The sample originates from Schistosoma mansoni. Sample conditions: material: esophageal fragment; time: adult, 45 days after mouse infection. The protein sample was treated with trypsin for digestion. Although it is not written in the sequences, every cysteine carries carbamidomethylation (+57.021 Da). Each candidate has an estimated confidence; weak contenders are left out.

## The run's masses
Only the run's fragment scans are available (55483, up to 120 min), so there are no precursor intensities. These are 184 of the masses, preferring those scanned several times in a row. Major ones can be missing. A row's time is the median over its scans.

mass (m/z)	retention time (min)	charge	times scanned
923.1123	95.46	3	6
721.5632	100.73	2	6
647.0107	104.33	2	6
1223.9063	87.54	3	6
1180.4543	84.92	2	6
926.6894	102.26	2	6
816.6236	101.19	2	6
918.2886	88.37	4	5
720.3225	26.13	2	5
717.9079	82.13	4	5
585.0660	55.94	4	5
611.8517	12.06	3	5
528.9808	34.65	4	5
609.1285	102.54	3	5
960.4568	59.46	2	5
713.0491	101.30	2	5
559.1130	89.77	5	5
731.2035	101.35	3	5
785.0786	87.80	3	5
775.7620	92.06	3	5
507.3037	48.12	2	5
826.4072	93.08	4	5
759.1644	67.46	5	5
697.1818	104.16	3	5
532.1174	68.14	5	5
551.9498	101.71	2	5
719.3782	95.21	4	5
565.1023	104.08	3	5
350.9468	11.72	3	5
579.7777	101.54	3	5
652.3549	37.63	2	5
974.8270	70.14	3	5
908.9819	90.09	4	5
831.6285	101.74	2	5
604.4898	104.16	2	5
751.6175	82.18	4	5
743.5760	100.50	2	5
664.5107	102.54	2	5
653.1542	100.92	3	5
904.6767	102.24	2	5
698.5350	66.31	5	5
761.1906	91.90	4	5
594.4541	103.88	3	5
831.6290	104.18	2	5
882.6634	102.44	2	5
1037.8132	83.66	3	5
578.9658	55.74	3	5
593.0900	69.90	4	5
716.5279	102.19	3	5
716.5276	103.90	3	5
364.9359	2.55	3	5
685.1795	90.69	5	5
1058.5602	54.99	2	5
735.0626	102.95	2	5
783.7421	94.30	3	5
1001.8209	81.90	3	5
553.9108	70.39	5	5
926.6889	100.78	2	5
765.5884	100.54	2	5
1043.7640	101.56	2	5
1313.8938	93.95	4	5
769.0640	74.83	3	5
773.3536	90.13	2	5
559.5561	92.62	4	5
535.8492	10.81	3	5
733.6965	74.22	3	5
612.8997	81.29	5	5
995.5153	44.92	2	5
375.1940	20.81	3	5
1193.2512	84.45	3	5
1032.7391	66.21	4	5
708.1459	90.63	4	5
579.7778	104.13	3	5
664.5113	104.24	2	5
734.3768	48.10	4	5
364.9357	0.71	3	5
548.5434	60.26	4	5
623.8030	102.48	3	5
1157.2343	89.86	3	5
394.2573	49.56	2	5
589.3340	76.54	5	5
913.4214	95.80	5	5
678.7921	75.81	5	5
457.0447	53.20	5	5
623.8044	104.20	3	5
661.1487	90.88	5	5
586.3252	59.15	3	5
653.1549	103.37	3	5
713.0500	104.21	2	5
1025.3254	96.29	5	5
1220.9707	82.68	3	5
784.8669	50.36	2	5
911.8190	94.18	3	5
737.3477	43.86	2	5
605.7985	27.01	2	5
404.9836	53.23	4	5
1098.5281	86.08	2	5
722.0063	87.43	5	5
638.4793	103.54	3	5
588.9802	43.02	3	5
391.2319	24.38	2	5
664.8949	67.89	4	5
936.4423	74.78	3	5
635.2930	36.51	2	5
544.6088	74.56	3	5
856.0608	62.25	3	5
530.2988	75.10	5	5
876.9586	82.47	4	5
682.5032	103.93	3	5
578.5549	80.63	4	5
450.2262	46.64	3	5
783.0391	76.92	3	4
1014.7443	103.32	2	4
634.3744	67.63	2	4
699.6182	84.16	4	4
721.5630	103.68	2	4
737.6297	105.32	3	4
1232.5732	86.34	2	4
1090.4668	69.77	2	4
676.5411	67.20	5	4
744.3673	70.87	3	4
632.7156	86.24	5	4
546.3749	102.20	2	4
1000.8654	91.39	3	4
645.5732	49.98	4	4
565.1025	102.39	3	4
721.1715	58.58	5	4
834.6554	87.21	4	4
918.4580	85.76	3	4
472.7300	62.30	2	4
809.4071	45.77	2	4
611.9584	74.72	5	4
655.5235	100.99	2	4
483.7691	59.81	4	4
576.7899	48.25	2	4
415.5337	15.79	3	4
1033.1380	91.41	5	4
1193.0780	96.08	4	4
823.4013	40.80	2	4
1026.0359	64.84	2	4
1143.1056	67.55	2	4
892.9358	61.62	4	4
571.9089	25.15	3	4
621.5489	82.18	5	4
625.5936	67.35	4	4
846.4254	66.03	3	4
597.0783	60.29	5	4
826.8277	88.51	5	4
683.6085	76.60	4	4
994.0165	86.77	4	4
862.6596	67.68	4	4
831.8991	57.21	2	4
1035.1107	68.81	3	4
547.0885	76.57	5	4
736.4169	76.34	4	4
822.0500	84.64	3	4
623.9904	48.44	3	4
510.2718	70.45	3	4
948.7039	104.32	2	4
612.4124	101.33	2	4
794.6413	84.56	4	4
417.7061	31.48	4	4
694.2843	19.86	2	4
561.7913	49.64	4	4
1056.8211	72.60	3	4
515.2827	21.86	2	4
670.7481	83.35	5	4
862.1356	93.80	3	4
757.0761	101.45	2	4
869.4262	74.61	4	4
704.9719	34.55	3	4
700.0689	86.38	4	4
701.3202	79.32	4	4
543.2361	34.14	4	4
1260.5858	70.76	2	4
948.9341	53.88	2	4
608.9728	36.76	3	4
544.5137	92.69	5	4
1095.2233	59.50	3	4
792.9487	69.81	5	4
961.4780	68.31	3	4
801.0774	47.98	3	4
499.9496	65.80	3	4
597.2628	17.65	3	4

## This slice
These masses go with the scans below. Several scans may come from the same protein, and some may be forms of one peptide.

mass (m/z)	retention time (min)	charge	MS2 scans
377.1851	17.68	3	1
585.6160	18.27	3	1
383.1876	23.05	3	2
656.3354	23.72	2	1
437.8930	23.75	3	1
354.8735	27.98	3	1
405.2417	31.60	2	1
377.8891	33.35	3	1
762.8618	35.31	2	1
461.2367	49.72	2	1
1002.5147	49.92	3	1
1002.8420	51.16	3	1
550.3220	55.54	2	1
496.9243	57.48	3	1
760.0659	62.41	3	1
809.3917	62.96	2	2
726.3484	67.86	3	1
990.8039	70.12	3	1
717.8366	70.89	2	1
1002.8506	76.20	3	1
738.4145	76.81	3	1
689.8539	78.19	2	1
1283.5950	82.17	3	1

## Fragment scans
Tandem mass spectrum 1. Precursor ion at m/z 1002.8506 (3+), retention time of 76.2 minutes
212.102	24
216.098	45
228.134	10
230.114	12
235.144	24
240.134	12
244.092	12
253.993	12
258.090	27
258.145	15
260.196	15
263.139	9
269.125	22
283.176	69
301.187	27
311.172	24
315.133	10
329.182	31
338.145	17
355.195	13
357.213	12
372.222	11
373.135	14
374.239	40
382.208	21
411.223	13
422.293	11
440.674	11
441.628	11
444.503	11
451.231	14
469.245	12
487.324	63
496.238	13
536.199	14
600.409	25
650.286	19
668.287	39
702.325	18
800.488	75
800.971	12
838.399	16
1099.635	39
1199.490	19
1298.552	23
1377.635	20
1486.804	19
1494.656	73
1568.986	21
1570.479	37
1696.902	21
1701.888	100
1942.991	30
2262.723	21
Potential peptides:
1. AGSIASAVYNEEISEEEKALDAEILNLK: fairly high
Source protein: Putative guanine nucleotide-binding protein beta 1, 4 (G protein beta1, 4) (G4VTR5)
Assigned peaks: 1701.888 [y15+]; 800.488 [y7+]; 487.324 [y4+]; 216.098 [b3+]; 374.239 [y3+]; 1099.635 [y10+]; 329.182 [b4+]; 301.187 [a4+]; 600.409 [y5+]; 311.172 [b4-H2O+]; 212.102 [internal ASA-H2O]; 382.208 [b5-H2O+]; 260.196 [y2+]; 258.145 [internal GSI]; 536.199 [internal YNEE]; 373.135 [internal NEE]; 240.134 [internal GSI-H2O]; 357.213 [y3-NH3+]; 230.114 [internal ASA]; 469.245 [b6-H2O+]
Probable co-eluting peptide: VYPCPYLAYSNALPVVMDDAVGDGEYK, 3+, precursor 1002.80. Ions: 263.139 [b2+]; 496.238 [y4+]; 668.287 [y6+]; 838.399 [y8+]; 1199.490 [y11+]; 1298.552 [y12+]

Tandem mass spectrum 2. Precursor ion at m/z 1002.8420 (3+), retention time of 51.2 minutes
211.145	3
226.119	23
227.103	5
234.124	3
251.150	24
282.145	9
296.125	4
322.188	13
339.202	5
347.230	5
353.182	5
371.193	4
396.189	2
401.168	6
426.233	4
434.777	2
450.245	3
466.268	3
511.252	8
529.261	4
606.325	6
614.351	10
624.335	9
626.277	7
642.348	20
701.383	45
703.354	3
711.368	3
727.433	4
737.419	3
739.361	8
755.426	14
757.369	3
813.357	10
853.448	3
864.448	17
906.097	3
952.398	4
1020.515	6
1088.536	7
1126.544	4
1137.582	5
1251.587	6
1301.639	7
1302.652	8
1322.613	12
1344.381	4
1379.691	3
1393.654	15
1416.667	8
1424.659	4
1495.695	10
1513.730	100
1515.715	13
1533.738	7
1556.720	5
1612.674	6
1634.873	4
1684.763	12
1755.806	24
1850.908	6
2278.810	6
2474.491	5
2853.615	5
Potential peptides:
1. IPTTASALPESSPQLPN[+0.9840]NVSHYPQESLK: medium
2. IPTTASALPESSPQLPNN[+0.9840]VSHYPQESLK: very low
Source protein: Putative golgi reassembly stacking protein 2 (Grasp2) (A0A3Q0KSK0)
Assigned peaks, assuming the first: 1513.730 [y13+]; 701.383 [y6+]; 226.119 [internal PQ]; 642.348 [b7+]; 864.448 [y7+]; 755.426 [b8+]; 614.351 [a7+]; 624.335 [b7-H2O+]; 1416.667 [y12+]; 1302.652 [y11+ iso1]; 626.277 [internal PESSPQ]; 1301.639 [y11+]; 1088.536 [y9+]; 401.168 [internal PESS]; 339.202 [internal PQL]; 347.230 [y3+]; 227.103 [internal PE]; 1137.582 [b12-H2O+]; 1126.544 [y20++]; 371.193 [internal PTTA]; 727.433 [a8+]; 529.261 [internal PTTASA]; 426.233 [internal SPQL]; 737.419 [b8-H2O+]; 757.369 [y13++]; 211.145 [b2+]; 466.268 [b5-H2O+]

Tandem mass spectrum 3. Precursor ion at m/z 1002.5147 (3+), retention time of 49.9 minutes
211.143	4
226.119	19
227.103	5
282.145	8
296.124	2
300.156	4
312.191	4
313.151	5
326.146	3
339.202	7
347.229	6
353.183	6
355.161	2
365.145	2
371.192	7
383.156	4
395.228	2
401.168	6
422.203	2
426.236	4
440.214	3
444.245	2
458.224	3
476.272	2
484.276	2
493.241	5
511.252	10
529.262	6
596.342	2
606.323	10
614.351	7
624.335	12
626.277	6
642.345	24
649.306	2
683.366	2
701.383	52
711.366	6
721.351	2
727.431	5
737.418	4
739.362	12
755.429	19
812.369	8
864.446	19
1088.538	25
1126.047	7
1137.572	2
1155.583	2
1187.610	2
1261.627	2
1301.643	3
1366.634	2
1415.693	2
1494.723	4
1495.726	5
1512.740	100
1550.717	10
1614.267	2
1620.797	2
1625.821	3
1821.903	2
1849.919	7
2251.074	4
Potential peptides:
1. IPTTASALPESSPQLPNNVSHYPQESLK: high
Source protein: Putative golgi reassembly stacking protein 2 (Grasp2) (A0A3Q0KSK0)
Assigned peaks: 1512.740 [y13+]; 701.383 [y6+]; 1088.538 [y9+]; 642.345 [b7+]; 864.446 [y7+]; 755.429 [b8+]; 226.119 [internal PQ]; 624.335 [b7-H2O+]; 282.145 [internal PTT-H2O]; 371.192 [internal PTTA]; 614.351 [a7+]; 339.202 [internal PQL]; 1126.047 [y20++]; 347.229 [y3+]; 529.262 [internal PTTASA]; 401.168 [internal PESS]; 626.277 [internal PESSPQ]; 1495.726 [y13-NH3+]; 313.151 [internal SPQ]; 227.103 [internal PE]; 727.431 [a8+]; 426.236 [internal SPQL]; 2251.074 [y20+]; 737.418 [b8-H2O+]; 1494.723 [y13-H2O+]; 211.143 [b2+]; 300.156 [internal PTT]; 312.191 [b3+]; 458.224 [internal QESL]; 1625.821 [y14+]; 326.146 [internal PNN]; 1301.643 [y11+]; 1261.627 [y23++]; 484.276 [b5+]; 476.272 [y4+]; 683.366 [y6-H2O+]; 1187.610 [y10+]; 355.161 [internal PQE]; 1155.583 [b12+]; 1415.693 [y12+]; 649.306 [internal PNNVSH]; 395.228 [b4-H2O+]; 1137.572 [b12-H2O+]

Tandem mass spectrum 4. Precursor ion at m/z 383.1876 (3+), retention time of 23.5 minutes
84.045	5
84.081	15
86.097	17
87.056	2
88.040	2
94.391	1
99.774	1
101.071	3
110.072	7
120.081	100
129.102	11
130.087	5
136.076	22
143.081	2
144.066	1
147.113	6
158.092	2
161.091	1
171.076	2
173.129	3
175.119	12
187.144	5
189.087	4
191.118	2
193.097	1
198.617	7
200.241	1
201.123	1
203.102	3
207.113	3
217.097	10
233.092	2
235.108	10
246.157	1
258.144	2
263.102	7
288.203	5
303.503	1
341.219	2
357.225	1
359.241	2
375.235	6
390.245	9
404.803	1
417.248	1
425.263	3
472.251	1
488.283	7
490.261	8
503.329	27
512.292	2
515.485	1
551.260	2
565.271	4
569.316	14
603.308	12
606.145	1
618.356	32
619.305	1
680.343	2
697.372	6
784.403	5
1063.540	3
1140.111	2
Potential peptides:
1. FDTSQGSHLR: high
Source protein: Rna-binding protein related (A0A3Q0KS80)
Assigned peaks: 120.081 [immonium F]; 86.097 [immonium L/I]; 569.316 [y5+]; 175.119 [y1+]; 235.108 [a2+]; 263.102 [b2+]; 110.072 [immonium H]; 697.372 [y6+]; 288.203 [y2+]; 84.045 [immonium Q-NH3]; 784.403 [y7+]; 189.087 [internal TS]; 101.071 [immonium Q]; 425.263 [y3+]; 512.292 [y4+]; 680.343 [y6-NH3+]; 171.076 [internal TS-H2O]; 158.092 [y1-NH3+]; 88.040 [immonium D]; 161.091 [internal TS-CO]

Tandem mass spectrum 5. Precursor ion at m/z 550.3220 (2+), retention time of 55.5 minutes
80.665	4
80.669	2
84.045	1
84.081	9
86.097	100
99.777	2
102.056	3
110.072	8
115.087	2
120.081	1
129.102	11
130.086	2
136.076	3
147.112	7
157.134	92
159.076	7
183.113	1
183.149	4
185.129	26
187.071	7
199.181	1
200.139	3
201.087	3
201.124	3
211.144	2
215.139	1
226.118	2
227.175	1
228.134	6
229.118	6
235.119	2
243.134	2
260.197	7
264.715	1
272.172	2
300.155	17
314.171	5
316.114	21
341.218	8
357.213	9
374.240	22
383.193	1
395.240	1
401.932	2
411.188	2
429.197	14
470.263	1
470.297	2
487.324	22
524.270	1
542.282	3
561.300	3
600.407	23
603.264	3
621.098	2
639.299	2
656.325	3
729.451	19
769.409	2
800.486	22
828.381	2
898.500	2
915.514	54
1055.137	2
Relative to scan 1, the neutral mass is about 1906.90 Da lighter. Shared peaks include that scan's y2+, y3+, y4+, y5+ and y7+.
Potential peptides:
1. ALDAEILNLK: high
Source protein: Putative guanine nucleotide-binding protein beta 1, 4 (G protein beta1, 4) (G4VTR5)
Assigned peaks: 86.097 [immonium L/I]; 157.134 [a2+]; 915.514 [y8+]; 185.129 [b2+]; 600.407 [y5+]; 800.486 [y7+]; 487.324 [y4+]; 374.240 [y3+]; 316.114 [internal DAE]; 729.451 [y6+]; 300.155 [b3+]; 429.197 [internal LDAE]; 129.102 [y1-H2O+]; 357.213 [y3-NH3+]; 84.081 [immonium K-NH3]; 341.218 [internal ILN]; 187.071 [internal DA]; 260.197 [y2+]; 147.112 [y1+]; 159.076 [internal DA-CO]; 229.118 [internal LD]; 228.134 [internal LN]; 314.171 [internal AEI]; 200.139 [internal LN-CO]; 201.124 [internal LD-CO]; 102.056 [immonium E]; 201.087 [internal AE]; 470.297 [y4-NH3+]; 130.086 [y1-NH3+]; 243.134 [internal EI]; 215.139 [internal EI-CO]; 470.263 [internal EILN]; 199.181 [internal IL-CO]; 227.175 [internal IL]; 84.045 [immonium E-H2O]

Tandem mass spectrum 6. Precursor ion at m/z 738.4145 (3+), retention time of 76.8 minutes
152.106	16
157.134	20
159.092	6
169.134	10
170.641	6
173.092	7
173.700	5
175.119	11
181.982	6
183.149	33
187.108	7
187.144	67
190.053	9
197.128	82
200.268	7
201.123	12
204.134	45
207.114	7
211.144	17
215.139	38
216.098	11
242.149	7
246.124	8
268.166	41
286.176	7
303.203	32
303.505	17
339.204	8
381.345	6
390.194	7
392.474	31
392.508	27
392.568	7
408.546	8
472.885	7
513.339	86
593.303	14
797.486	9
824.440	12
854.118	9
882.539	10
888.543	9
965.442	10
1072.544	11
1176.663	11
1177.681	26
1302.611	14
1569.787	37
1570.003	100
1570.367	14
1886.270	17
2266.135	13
Potential peptides:
1. LTALDSLSHVFFLQQPIVGK: fairly high
Source protein: phosphorylase kinase (G4V683)
Assigned peaks: 513.339 [y5+]; 197.128 [b2-H2O+]; 187.144 [a2+]; 204.134 [y2+]; 268.166 [b3-H2O+]; 215.139 [b2+]; 183.149 [internal PI-CO]; 303.203 [y3+]; 211.144 [internal PI]; 152.106 [y3++]; 201.123 [internal SL]; 882.539 [y8+]; 339.204 [internal QPI]; 173.092 [internal TA]; 286.176 [b3+]; 187.108 [y2-NH3+]; 242.149 [internal LQ]

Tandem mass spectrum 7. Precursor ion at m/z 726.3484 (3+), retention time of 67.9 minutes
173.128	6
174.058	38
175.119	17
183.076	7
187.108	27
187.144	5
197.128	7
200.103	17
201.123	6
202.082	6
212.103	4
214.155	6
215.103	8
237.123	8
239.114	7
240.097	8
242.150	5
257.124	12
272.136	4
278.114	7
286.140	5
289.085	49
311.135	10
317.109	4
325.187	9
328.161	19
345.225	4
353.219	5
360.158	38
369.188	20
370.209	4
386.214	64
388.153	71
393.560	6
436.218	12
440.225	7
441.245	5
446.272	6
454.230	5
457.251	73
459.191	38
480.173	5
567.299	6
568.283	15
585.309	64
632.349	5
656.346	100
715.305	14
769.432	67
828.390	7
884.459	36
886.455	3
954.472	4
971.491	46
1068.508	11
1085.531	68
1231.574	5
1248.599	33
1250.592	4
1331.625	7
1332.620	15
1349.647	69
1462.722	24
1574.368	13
Potential peptides:
1. [+42.0106]-MDVAQQITYNSDLAQAPNR: high
Source protein: Putative guanine nucleotide-binding protein beta 1, 4 (G protein beta1, 4) (G4VTR5)
Assigned peaks: 656.346 [y6+]; 457.251 [y4+]; 388.153 [b3+]; 1349.647 [y12+]; 1085.531 [y10+]; 769.432 [y7+]; 386.214 [y3+]; 585.309 [y5+]; 289.085 [b2+]; 971.491 [y9+]; 360.158 [a3+]; 174.058 [b1+]; 459.191 [b4+]; 884.459 [y8+]; 1248.599 [y11+]; 187.108 [internal DV-CO]; 1462.722 [y13+]; 369.188 [y3-NH3+]; 328.161 [internal AQQ]; 200.103 [internal AQ]; 175.119 [y1+]; 1332.620 [y12-NH3+]; 568.283 [y5-NH3+]; 715.305 [b6+]; 257.124 [internal QQ]; 1068.508 [y10-NH3+]; 215.103 [internal DV]; 828.390 [b7+]; 278.114 [internal YN]; 1331.625 [y12-H2O+]; 440.225 [y4-NH3+]; 202.082 [internal NS]; 214.155 [internal QI-CO]; 286.140 [internal DVA]; 1231.574 [y11-NH3+]; 242.150 [internal QI]; 441.245 [internal AQQI]; 480.173 [internal YNSD]; 317.109 [internal NSD]; 212.103 [internal PN]; 370.209 [internal QQI]; 272.136 [y2-NH3+]; 954.472 [y9-NH3+]

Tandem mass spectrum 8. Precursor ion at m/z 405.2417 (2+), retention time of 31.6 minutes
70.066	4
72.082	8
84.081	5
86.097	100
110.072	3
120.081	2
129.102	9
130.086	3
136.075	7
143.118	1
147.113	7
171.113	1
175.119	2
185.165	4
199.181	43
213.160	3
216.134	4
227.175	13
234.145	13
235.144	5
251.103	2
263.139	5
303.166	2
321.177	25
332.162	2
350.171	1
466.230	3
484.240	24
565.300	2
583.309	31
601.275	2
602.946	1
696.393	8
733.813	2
Potential peptides:
1. LLVYSSK: high
Source protein: Putative golgi reassembly stacking protein 2 (Grasp2) (A0A3Q0KSK0)
Assigned peaks: 86.097 [immonium L/I]; 199.181 [a2+]; 583.309 [y5+]; 321.177 [y3+]; 484.240 [y4+]; 227.175 [b2+]; 234.145 [y2+]; 129.102 [y1-H2O+]; 696.393 [y6+]; 72.082 [immonium V]; 136.075 [immonium Y]; 147.113 [y1+]; 84.081 [immonium K-NH3]; 263.139 [internal VY]; 235.144 [internal VY-CO]; 185.165 [internal LV-CO]; 216.134 [y2-H2O+]; 466.230 [y4-H2O+]; 130.086 [y1-NH3+]; 213.160 [internal LV]; 303.166 [y3-H2O+]; 565.300 [y5-H2O+]; 251.103 [internal YS]; 332.162 [internal VYS-H2O]; 350.171 [internal VYS]

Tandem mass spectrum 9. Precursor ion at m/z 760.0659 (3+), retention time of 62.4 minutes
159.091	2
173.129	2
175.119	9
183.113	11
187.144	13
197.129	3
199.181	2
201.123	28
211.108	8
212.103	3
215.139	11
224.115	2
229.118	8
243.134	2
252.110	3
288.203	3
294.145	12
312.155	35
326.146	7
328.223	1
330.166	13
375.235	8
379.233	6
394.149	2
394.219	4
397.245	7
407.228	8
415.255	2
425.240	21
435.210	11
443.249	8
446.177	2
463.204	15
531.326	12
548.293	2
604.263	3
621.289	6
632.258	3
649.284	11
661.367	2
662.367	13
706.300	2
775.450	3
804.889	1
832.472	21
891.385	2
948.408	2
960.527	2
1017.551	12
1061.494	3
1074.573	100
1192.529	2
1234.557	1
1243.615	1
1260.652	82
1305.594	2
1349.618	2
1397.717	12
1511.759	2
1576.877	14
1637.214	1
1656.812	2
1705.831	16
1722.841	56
Potential peptides:
1. EVTLIPNNHWGGQGLMGVSIR: high
Source protein: Putative golgi reassembly stacking protein 2 (Grasp2) (A0A3Q0KSK0)
Assigned peaks: 1074.573 [y11+]; 1260.652 [y12+]; 1722.841 [y16+]; 312.155 [b3-H2O+]; 201.123 [a2+]; 832.472 [y8+]; 425.240 [b4-H2O+]; 1705.831 [y16-NH3+]; 463.204 [internal PNNH]; 330.166 [b3+]; 187.144 [internal TL-CO]; 662.367 [y6+]; 1017.551 [y10+]; 1397.717 [y13+]; 531.326 [y5+]; 215.139 [internal TL]; 649.284 [internal PNNHW]; 175.119 [y1+]; 443.249 [b4+]; 229.118 [b2+]; 375.235 [y3+]; 211.108 [b2-H2O+]; 326.146 [internal PNN]; 252.110 [internal NH]; 197.129 [internal TL-H2O]; 288.203 [y2+]; 775.450 [y7+]; 212.103 [internal PN]; 960.527 [y9+]; 1511.759 [y14+]; 159.091 [immonium W]; 415.255 [a4+]; 224.115 [internal NH-CO]; 804.889 [y15-NH3++]; 328.223 [internal TLI]; 1243.615 [b11-H2O+]

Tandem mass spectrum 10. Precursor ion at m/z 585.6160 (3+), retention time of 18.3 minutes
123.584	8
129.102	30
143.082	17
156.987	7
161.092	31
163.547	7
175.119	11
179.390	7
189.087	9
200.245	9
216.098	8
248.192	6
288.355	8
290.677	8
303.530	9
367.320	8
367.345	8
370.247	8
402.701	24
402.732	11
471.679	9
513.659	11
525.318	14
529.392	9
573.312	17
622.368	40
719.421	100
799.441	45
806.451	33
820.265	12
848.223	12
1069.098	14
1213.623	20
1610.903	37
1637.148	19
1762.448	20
Potential peptides:
1. TSSSNEQNTSPPHQIK: fairly high
Source protein: Rna-binding protein related (A0A3Q0KS80)
Assigned peaks: 719.421 [y6+]; 622.368 [y5+]; 806.451 [y7+]; 161.092 [a2+]; 129.102 [y1-H2O+]; 573.312 [internal PPHQI]; 525.318 [y4+]; 189.087 [b2+]; 370.247 [y3-H2O+]

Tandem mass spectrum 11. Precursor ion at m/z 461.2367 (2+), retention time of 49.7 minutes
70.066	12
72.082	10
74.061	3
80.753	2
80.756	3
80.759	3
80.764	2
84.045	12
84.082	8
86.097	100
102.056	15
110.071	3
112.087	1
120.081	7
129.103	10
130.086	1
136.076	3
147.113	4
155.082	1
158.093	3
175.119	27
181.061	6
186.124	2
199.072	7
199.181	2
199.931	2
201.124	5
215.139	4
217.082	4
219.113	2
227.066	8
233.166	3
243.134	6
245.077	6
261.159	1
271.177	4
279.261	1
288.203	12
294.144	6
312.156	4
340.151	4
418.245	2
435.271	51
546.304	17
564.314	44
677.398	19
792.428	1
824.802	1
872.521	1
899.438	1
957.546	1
Potential peptides:
1. EDLEFLR: high
Source protein: Putative neuronal calcium sensor (A0A3Q0KH73)
Assigned peaks: 86.097 [immonium L/I]; 435.271 [y3+]; 564.314 [y4+]; 175.119 [y1+]; 677.398 [y5+]; 546.304 [y4-H2O+]; 102.056 [a1+]; 288.203 [y2+]; 84.045 [immonium E-H2O]; 227.066 [b2-H2O+]; 120.081 [immonium F]; 243.134 [internal LE]; 245.077 [b2+]; 340.151 [b3-H2O+]; 215.139 [internal LE-CO]; 217.082 [a2+]; 271.177 [y2-NH3+]; 233.166 [internal FL-CO]; 158.093 [y1-NH3+]; 418.245 [y3-NH3+]; 792.428 [y6+]; 112.087 [immonium R-NH3]; 261.159 [internal FL]

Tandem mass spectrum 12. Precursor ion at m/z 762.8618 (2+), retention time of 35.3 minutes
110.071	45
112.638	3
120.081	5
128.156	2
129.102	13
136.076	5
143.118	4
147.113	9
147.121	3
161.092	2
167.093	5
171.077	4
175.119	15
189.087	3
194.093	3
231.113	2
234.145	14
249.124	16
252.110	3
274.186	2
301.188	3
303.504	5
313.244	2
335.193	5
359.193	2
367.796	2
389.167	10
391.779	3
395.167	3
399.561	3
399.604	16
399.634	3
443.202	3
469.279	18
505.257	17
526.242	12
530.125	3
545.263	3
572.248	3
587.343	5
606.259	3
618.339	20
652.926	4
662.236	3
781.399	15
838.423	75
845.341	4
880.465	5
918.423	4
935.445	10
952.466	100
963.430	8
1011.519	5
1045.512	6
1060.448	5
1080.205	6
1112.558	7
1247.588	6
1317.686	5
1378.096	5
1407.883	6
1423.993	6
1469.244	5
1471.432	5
Potential peptides:
1. EFTGHNGYIACVR with an M+1 precursor: high
Source protein: Putative guanine nucleotide-binding protein beta 1, 4 (G protein beta1, 4) (G4VTR5)
Assigned peaks: 952.466 [y8+]; 838.423 [y7+]; 110.071 [immonium H]; 618.339 [y5+]; 505.257 [y4+]; 249.124 [a2+]; 175.119 [y1+]; 781.399 [y6+]; 935.445 [y8-NH3+]; 1247.588 [y11+]; 120.081 [immonium F]; 136.076 [immonium Y]; 572.248 [b5+]; 545.263 [y9++]; 443.202 [internal FTGH]; 252.110 [internal HN]; 274.186 [y2+]

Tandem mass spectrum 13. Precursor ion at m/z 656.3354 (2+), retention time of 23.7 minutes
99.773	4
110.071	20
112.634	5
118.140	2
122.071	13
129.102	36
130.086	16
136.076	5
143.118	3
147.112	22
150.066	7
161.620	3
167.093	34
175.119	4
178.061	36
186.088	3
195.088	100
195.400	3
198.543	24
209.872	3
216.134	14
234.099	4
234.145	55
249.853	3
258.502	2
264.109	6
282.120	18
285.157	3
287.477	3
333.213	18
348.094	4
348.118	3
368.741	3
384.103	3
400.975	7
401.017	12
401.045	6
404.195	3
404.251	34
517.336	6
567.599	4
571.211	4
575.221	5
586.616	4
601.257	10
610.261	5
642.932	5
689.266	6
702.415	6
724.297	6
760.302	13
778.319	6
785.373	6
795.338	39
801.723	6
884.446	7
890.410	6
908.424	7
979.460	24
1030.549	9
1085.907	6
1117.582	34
Potential peptides:
1. GHSNDVNAIAVSK: high
Source protein: Putative guanine nucleotide-binding protein beta 1, 4 (G protein beta1, 4) (G4VTR5)
Assigned peaks: 195.088 [b2+]; 234.145 [y2+]; 795.338 [b8+]; 129.102 [y1-H2O+]; 167.093 [a2+]; 1117.582 [y11+]; 404.251 [y4+]; 979.460 [b10+]; 147.112 [y1+]; 110.071 [immonium H]; 282.120 [b3+]; 333.213 [y3+]; 130.086 [y1-NH3+]; 216.134 [y2-H2O+]; 1030.549 [y10+]; 908.424 [b9+]; 778.319 [b8-NH3+]; 517.336 [y5+]; 702.415 [y7+]; 264.109 [b3-H2O+]; 890.410 [b9-H2O+]; 724.297 [b7+]; 610.261 [b6+]; 285.157 [internal VNA]; 186.088 [internal NA]

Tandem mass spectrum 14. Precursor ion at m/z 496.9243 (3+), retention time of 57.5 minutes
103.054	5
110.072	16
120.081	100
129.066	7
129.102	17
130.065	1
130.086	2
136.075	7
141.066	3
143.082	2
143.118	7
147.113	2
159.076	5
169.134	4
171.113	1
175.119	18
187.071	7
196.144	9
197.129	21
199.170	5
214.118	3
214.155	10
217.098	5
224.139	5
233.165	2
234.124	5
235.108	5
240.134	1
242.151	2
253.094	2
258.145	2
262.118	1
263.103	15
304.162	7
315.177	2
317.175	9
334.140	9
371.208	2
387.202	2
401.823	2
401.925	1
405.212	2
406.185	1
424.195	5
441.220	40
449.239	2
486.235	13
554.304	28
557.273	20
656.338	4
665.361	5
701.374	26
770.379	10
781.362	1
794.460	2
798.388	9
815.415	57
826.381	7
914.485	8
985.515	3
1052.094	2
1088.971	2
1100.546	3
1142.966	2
Potential peptides:
1. QLFDAVNFIHER: high
Source protein: phosphorylase kinase (G4V683)
Assigned peaks: 120.081 [immonium F]; 815.415 [y6+]; 441.220 [y3+]; 554.304 [y4+]; 701.374 [y5+]; 557.273 [b5-H2O+]; 175.119 [y1+]; 110.072 [immonium H]; 263.103 [internal FD]; 486.235 [b4-H2O+]; 770.379 [b7-H2O+]; 214.155 [a2+]; 334.140 [internal FDA]; 798.388 [y6-NH3+]; 914.485 [y7+]; 304.162 [y2+]; 143.118 [internal AV-CO]; 187.071 [internal DA]; 159.076 [internal DA-CO]; 234.124 [internal NF-CO]; 424.195 [y3-NH3+]; 235.108 [internal FD-CO]; 224.139 [b2-H2O+]; 656.338 [b6-H2O+]; 214.118 [internal VN]; 1100.546 [y9+]; 985.515 [y8+]; 371.208 [b3-H2O+]; 242.151 [b2+]; 171.113 [internal AV]; 262.118 [internal NF]

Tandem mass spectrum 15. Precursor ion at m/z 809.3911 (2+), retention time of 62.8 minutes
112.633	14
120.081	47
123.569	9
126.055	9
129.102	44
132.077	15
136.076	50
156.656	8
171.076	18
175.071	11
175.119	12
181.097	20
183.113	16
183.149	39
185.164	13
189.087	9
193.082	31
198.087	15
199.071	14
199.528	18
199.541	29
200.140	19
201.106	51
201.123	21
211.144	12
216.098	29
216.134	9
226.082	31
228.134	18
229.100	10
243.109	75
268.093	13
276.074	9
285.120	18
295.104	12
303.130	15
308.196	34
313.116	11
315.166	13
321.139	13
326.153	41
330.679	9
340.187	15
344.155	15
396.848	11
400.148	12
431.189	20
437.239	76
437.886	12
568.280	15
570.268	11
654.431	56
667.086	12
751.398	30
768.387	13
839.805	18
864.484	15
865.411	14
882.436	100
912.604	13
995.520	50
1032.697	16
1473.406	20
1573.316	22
Potential peptides:
1. MPPLESLNLSTNQSS: high
Source protein: Putative golgi reassembly stacking protein 2 (Grasp2) (A0A3Q0KSK0)
Assigned peaks: 882.436 [b8+]; 437.239 [internal PPLE]; 201.106 [a2+]; 995.520 [b9+]; 326.153 [b3+]; 308.196 [internal PPL]; 193.082 [y2+]; 431.189 [internal STNQ]; 340.187 [internal PLE]; 568.280 [b5+]; 344.155 [internal TNQ]; 303.130 [y3-H2O+]; 865.411 [b8-NH3+]; 315.166 [internal SLN]; 768.387 [b7+]; 321.139 [y3+]; 175.071 [y2-H2O+]; 229.100 [b2+]

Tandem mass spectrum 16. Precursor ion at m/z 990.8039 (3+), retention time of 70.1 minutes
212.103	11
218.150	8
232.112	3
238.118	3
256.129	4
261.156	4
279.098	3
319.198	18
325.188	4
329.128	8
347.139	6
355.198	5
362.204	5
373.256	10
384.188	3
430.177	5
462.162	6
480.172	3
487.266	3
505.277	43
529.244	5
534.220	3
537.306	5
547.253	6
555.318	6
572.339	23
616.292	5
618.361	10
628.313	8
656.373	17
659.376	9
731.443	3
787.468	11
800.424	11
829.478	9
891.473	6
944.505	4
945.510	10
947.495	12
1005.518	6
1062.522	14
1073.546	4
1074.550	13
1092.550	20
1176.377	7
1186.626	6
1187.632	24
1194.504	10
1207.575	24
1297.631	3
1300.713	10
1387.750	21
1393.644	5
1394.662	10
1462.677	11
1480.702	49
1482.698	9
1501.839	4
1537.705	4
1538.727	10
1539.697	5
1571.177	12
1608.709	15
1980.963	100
Potential peptides:
1. VSCVTVSDSGIGVATGSWDSNCLIWTAK: high
Source protein: Putative guanine nucleotide-binding protein beta 1, 4 (G protein beta1, 4) (G4VTR5)
Assigned peaks: 505.277 [y4+]; 1207.575 [y10+]; 1092.550 [y9+]; 319.198 [y3+]; 1462.677 [y12-H2O+]; 618.361 [y5+]; 218.150 [y2+]; 329.128 [b3-H2O+]; 628.313 [b6-H2O+]; 891.473 [y7+]; 547.253 [b5+]; 347.139 [b3+]; 1005.518 [y8+]; 1393.644 [y11+]; 529.244 [b5-H2O+]; 1537.705 [y13+]; 731.443 [y6+]; 487.266 [y4-H2O+]
Probable co-eluting peptide: YDNSLSILENGLSPLTNK, 2+, precursor 989.51. Ions: 261.156 [y2+]; 279.098 [b2+]; 362.204 [y3+]; 480.172 [b4+]; 572.339 [y5+]; 659.376 [y6+]; 829.478 [y8+]

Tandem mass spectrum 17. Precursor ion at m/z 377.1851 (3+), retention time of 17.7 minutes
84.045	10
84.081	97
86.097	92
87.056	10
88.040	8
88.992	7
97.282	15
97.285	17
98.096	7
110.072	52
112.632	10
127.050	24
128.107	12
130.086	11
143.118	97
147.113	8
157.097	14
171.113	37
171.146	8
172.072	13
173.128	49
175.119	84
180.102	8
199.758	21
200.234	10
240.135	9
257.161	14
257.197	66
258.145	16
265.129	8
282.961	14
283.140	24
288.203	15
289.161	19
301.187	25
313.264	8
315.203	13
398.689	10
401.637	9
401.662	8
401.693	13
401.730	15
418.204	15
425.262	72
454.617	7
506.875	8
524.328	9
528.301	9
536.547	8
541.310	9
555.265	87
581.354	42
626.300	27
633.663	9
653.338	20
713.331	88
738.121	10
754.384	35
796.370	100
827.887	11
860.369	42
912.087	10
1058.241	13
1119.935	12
Potential peptides:
1. VGIM[+15.9949]SAHENR: high
Source protein: Putative guanine nucleotide-binding protein beta 1, 4 (G protein beta1, 4) (G4VTR5)
Assigned peaks: 796.370 [y7-CH4SO+]; 86.097 [immonium L/I]; 713.331 [y6+]; 555.265 [y4+]; 175.119 [y1+]; 110.072 [immonium H]; 860.369 [y7+]; 626.300 [y5+]; 289.161 [y2+]; 418.204 [y3+]; 157.097 [b2+]; 84.045 [immonium E-H2O]; 87.056 [immonium N]

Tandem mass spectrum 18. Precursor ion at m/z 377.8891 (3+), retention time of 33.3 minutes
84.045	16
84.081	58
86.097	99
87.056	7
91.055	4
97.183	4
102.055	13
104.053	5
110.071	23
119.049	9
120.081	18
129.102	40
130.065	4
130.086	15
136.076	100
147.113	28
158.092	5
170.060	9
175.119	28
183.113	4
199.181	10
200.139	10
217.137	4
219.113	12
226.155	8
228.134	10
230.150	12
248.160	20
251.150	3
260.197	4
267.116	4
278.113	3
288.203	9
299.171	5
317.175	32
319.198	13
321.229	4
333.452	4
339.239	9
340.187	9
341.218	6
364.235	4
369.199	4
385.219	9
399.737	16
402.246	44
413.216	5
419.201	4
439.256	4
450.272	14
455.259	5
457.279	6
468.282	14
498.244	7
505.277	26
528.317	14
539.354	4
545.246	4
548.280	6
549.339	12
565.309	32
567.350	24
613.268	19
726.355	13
Potential peptides:
1. KPIEVYNIR: high
Source protein: RNA 3'-terminal phosphate cyclase (A0A3Q0KMB7)
Assigned peaks: 136.076 [immonium Y]; 86.097 [immonium L/I]; 84.081 [immonium K-NH3]; 402.246 [y3+]; 565.309 [y4+]; 175.119 [y1+]; 567.350 [b5+]; 84.045 [immonium E-H2O]; 450.272 [b4-H2O+]; 468.282 [b4+]; 102.055 [immonium E]; 549.339 [b5-H2O+]; 228.134 [internal NI]; 200.139 [internal NI-CO]; 385.219 [y3-NH3+]; 339.239 [b3+]; 340.187 [internal PIE]; 288.203 [y2+]; 226.155 [b2+]; 87.056 [immonium N]; 548.280 [y4-NH3+]; 158.092 [y1-NH3+]; 539.354 [a5+]; 321.229 [b3-H2O+]; 439.256 [internal PIEV]; 278.113 [internal YN]

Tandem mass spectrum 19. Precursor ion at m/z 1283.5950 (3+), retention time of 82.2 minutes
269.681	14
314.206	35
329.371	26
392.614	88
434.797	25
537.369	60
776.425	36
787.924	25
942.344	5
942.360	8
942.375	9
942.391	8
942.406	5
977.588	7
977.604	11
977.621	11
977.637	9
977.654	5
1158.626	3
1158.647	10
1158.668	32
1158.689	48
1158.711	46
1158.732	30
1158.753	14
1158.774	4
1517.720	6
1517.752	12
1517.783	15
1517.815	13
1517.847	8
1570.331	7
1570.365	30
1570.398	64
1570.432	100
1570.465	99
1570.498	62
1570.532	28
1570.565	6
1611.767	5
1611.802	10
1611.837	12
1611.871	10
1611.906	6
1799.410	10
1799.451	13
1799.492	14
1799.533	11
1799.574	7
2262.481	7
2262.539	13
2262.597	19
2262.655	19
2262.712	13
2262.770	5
Potential peptides:
1. SLLTDDSINYTPFNFEDEDDDEDIRIPIRIDY: low
Source protein: phosphorylase kinase (G4V683), if the peptide is right
Assigned peaks: 1158.689 [y9+]; 776.425 [y6+]; 314.206 [b3+]; 1517.783 [y12+]

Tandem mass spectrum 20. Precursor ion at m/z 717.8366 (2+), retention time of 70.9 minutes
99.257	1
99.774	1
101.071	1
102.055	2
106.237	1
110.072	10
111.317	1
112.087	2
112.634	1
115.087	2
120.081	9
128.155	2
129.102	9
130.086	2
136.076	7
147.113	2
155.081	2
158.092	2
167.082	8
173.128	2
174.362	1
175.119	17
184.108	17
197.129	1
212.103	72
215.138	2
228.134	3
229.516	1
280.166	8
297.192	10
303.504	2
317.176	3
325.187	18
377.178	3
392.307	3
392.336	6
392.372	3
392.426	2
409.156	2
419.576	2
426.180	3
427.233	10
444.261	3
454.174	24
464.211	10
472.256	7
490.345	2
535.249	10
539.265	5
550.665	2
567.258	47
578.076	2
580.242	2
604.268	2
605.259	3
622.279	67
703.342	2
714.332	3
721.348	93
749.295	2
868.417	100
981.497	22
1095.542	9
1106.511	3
Potential peptides:
1. [-17.0265]-QMPNLFVSASSDR: high
Source protein: Putative guanine nucleotide-binding protein beta 1, 4 (G protein beta1, 4) (G4VTR5)
Assigned peaks: 868.417 [y8+]; 721.348 [y7+]; 212.103 [internal PN]; 622.279 [y6+]; 567.258 [b5+]; 454.174 [b4+]; 981.497 [y9+]; 325.187 [internal PNL]; 184.108 [internal PN-CO]; 175.119 [y1+]; 535.249 [y5+]; 464.211 [y4+]; 1095.542 [y10+]; 120.081 [immonium F]; 472.256 [internal PNLF]; 539.265 [y10-H2O++]; 426.180 [a4+]; 605.259 [y6-NH3+]; 714.332 [b6+]; 228.134 [internal NL]; 377.178 [y3+]; 703.342 [y7-H2O+]; 604.268 [y6-H2O+]; 112.087 [immonium R-NH3]; 158.092 [y1-NH3+]; 101.071 [immonium Q]

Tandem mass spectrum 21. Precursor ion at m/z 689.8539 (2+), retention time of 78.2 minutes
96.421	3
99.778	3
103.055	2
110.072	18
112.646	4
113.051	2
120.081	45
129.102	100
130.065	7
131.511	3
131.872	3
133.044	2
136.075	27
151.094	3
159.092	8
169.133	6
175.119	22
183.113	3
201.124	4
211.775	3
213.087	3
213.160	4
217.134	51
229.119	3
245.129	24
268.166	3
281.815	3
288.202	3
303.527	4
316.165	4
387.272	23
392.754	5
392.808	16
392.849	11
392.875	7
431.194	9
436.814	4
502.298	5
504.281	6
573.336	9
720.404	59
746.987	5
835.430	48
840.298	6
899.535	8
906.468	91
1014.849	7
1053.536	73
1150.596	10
Potential peptides:
1. LDPFADFADVLR: high
Source protein: Serine/threonine kinase (A0A3Q0KFH0)
Assigned peaks: 906.468 [y8+]; 1053.536 [y9+]; 720.404 [y6+]; 217.134 [internal PF-CO]; 835.430 [y7+]; 120.081 [immonium F]; 245.129 [internal PF]; 387.272 [y3+]; 175.119 [y1+]; 1150.596 [y10+]; 573.336 [y5+]; 431.194 [internal DPFA]; 502.298 [y4+]; 201.124 [a2+]; 316.165 [internal PFA]; 213.160 [internal VL]; 229.119 [b2+]; 288.202 [y2+]; 213.087 [internal DP]

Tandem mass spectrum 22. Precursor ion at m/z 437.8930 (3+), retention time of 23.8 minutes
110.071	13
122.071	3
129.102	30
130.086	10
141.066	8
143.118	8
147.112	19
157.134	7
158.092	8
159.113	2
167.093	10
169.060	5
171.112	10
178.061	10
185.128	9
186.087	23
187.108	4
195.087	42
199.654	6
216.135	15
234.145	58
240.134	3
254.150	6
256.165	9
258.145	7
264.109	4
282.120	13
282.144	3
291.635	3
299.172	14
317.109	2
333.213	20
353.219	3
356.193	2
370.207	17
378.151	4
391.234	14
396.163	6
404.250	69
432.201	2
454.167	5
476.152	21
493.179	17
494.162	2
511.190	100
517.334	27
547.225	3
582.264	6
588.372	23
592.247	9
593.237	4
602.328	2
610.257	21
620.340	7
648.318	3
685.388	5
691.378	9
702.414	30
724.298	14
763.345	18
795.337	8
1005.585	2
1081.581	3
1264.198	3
The same neutral mass as scan 13, at another charge and at about the same time. Recurring here: that scan's b7+, b8+, y1+, y2+, y3+, y4+, y5+ and y7+.
Potential peptides:
1. GHSNDVNAIAVSK: high
Source protein: Putative guanine nucleotide-binding protein beta 1, 4 (G protein beta1, 4) (G4VTR5)
Assigned peaks: 511.190 [b5+]; 404.250 [y4+]; 234.145 [y2+]; 195.087 [b2+]; 702.414 [y7+]; 129.102 [y1-H2O+]; 517.334 [y5+]; 588.372 [y6+]; 186.087 [internal NA]; 610.257 [b6+]; 333.213 [y3+]; 147.112 [y1+]; 370.207 [internal NAIA]; 493.179 [b5-H2O+]; 216.135 [y2-H2O+]; 724.298 [b7+]; 299.172 [internal NAI]; 110.071 [immonium H]; 282.120 [b3+]; 130.086 [y1-NH3+]; 171.112 [internal AV]; 167.093 [a2+]; 185.128 [internal AI]; 592.247 [b6-H2O+]; 256.165 [internal AIA]; 143.118 [internal AV-CO]; 158.092 [internal NA-CO]; 795.337 [b8+]; 157.134 [internal AI-CO]; 258.145 [internal AVS]; 396.163 [b4+]; 582.264 [a6+]; 454.167 [internal HSND]; 685.388 [y7-NH3+]; 264.109 [b3-H2O+]; 187.108 [internal VS]; 593.237 [b6-NH3+]; 378.151 [b4-H2O+]; 240.134 [internal AVS-H2O]; 494.162 [b5-NH3+]; 317.109 [internal SND]; 159.113 [internal VS-CO]

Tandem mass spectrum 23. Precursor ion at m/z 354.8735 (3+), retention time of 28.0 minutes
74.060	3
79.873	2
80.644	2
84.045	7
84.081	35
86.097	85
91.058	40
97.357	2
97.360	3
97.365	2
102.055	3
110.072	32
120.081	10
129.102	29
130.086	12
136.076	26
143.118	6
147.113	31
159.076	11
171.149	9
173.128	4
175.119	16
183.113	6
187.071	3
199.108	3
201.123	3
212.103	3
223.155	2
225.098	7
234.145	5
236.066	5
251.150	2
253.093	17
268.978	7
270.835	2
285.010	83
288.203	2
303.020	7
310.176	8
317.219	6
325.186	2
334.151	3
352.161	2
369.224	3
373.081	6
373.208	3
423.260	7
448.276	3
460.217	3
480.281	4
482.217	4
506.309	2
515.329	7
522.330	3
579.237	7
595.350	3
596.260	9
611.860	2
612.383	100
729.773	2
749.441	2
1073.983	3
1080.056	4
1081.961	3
Potential peptides:
1. VVDHPNIIR: medium
Source protein: phosphorylase kinase (G4V683), if the peptide is right
Assigned peaks: 612.383 [y5+]; 86.097 [immonium L/I]; 110.072 [immonium H]; 175.119 [y1+]; 171.149 [a2+]; 515.329 [y4+]; 595.350 [y5-NH3+]; 325.186 [internal PNI]; 749.441 [y6+]; 288.203 [y2+]; 352.161 [internal VDH]

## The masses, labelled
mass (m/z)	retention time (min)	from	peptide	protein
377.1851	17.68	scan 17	VGIM[+15.9949]SAHENR	Putative guanine nucleotide-binding protein beta 1, 4 (G protein beta1, 4) (G4VTR5)
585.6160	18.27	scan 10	TSSSNEQNTSPPHQIK	Rna-binding protein related (A0A3Q0KS80)
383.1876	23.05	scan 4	FDTSQGSHLR	Rna-binding protein related (A0A3Q0KS80)
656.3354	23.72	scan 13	GHSNDVNAIAVSK	Putative guanine nucleotide-binding protein beta 1, 4 (G protein beta1, 4) (G4VTR5)
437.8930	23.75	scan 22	GHSNDVNAIAVSK	Putative guanine nucleotide-binding protein beta 1, 4 (G protein beta1, 4) (G4VTR5)
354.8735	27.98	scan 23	VVDHPNIIR (uncertain)	phosphorylase kinase (G4V683), if the peptide is right
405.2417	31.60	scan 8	LLVYSSK	Putative golgi reassembly stacking protein 2 (Grasp2) (A0A3Q0KSK0)
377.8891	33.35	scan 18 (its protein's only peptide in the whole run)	KPIEVYNIR	RNA 3'-terminal phosphate cyclase (A0A3Q0KMB7) (rests on one peptide)
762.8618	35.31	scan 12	EFTGHNGYIACVR with an M+1 precursor	Putative guanine nucleotide-binding protein beta 1, 4 (G protein beta1, 4) (G4VTR5)
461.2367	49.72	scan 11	EDLEFLR	Putative neuronal calcium sensor (A0A3Q0KH73)
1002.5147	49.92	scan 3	IPTTASALPESSPQLPNNVSHYPQESLK	Putative golgi reassembly stacking protein 2 (Grasp2) (A0A3Q0KSK0)
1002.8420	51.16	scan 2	IPTTASALPESSPQLPN[+0.9840]NVSHYPQESLK (site uncertain)	Putative golgi reassembly stacking protein 2 (Grasp2) (A0A3Q0KSK0)
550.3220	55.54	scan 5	ALDAEILNLK	Putative guanine nucleotide-binding protein beta 1, 4 (G protein beta1, 4) (G4VTR5)
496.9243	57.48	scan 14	QLFDAVNFIHER	phosphorylase kinase (G4V683)
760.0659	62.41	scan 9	EVTLIPNNHWGGQGLMGVSIR	Putative golgi reassembly stacking protein 2 (Grasp2) (A0A3Q0KSK0)
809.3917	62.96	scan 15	MPPLESLNLSTNQSS	Putative golgi reassembly stacking protein 2 (Grasp2) (A0A3Q0KSK0)
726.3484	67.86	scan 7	[+42.0106]-MDVAQQITYNSDLAQAPNR	Putative guanine nucleotide-binding protein beta 1, 4 (G protein beta1, 4) (G4VTR5)
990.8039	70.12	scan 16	VSCVTVSDSGIGVATGSWDSNCLIWTAK	Putative guanine nucleotide-binding protein beta 1, 4 (G protein beta1, 4) (G4VTR5)
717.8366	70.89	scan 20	[-17.0265]-QMPNLFVSASSDR	Putative guanine nucleotide-binding protein beta 1, 4 (G protein beta1, 4) (G4VTR5)
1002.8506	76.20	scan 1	AGSIASAVYNEEISEEEKALDAEILNLK	Putative guanine nucleotide-binding protein beta 1, 4 (G protein beta1, 4) (G4VTR5)
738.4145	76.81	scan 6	LTALDSLSHVFFLQQPIVGK	phosphorylase kinase (G4V683)
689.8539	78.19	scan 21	LDPFADFADVLR	Serine/threonine kinase (A0A3Q0KFH0)
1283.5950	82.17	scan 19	SLLTDDSINYTPFNFEDEDDDEDIRIPIRIDY (uncertain)	phosphorylase kinase (G4V683), if the peptide is right

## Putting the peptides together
- Scans 1, 5, 7, 12, 13, 16, 17, 20 and 22: 8 peptides of Putative guanine nucleotide-binding protein beta 1, 4 (G protein beta1, 4) (G4VTR5). These scans cover residues 1-47, 170-182, 214-239 and 339-376 of its 376 residues.
- Scans 2, 3, 8, 9 and 15: 4 peptides of Putative golgi reassembly stacking protein 2 (Grasp2) (A0A3Q0KSK0). These scans cover residues 69-75, 81-101, 202-229 and 413-427 of its 427 residues.
- Scans 4 and 10: 2 peptides of Rna-binding protein related (A0A3Q0KS80). These scans cover residues 271-280 and 844-859 of its 862 residues.
- Scans 6 and 14: 2 peptides of phosphorylase kinase (G4V683). These scans cover residues 134-145 and 278-297 of its 426 residues. Scans 19 and 23 may belong here too.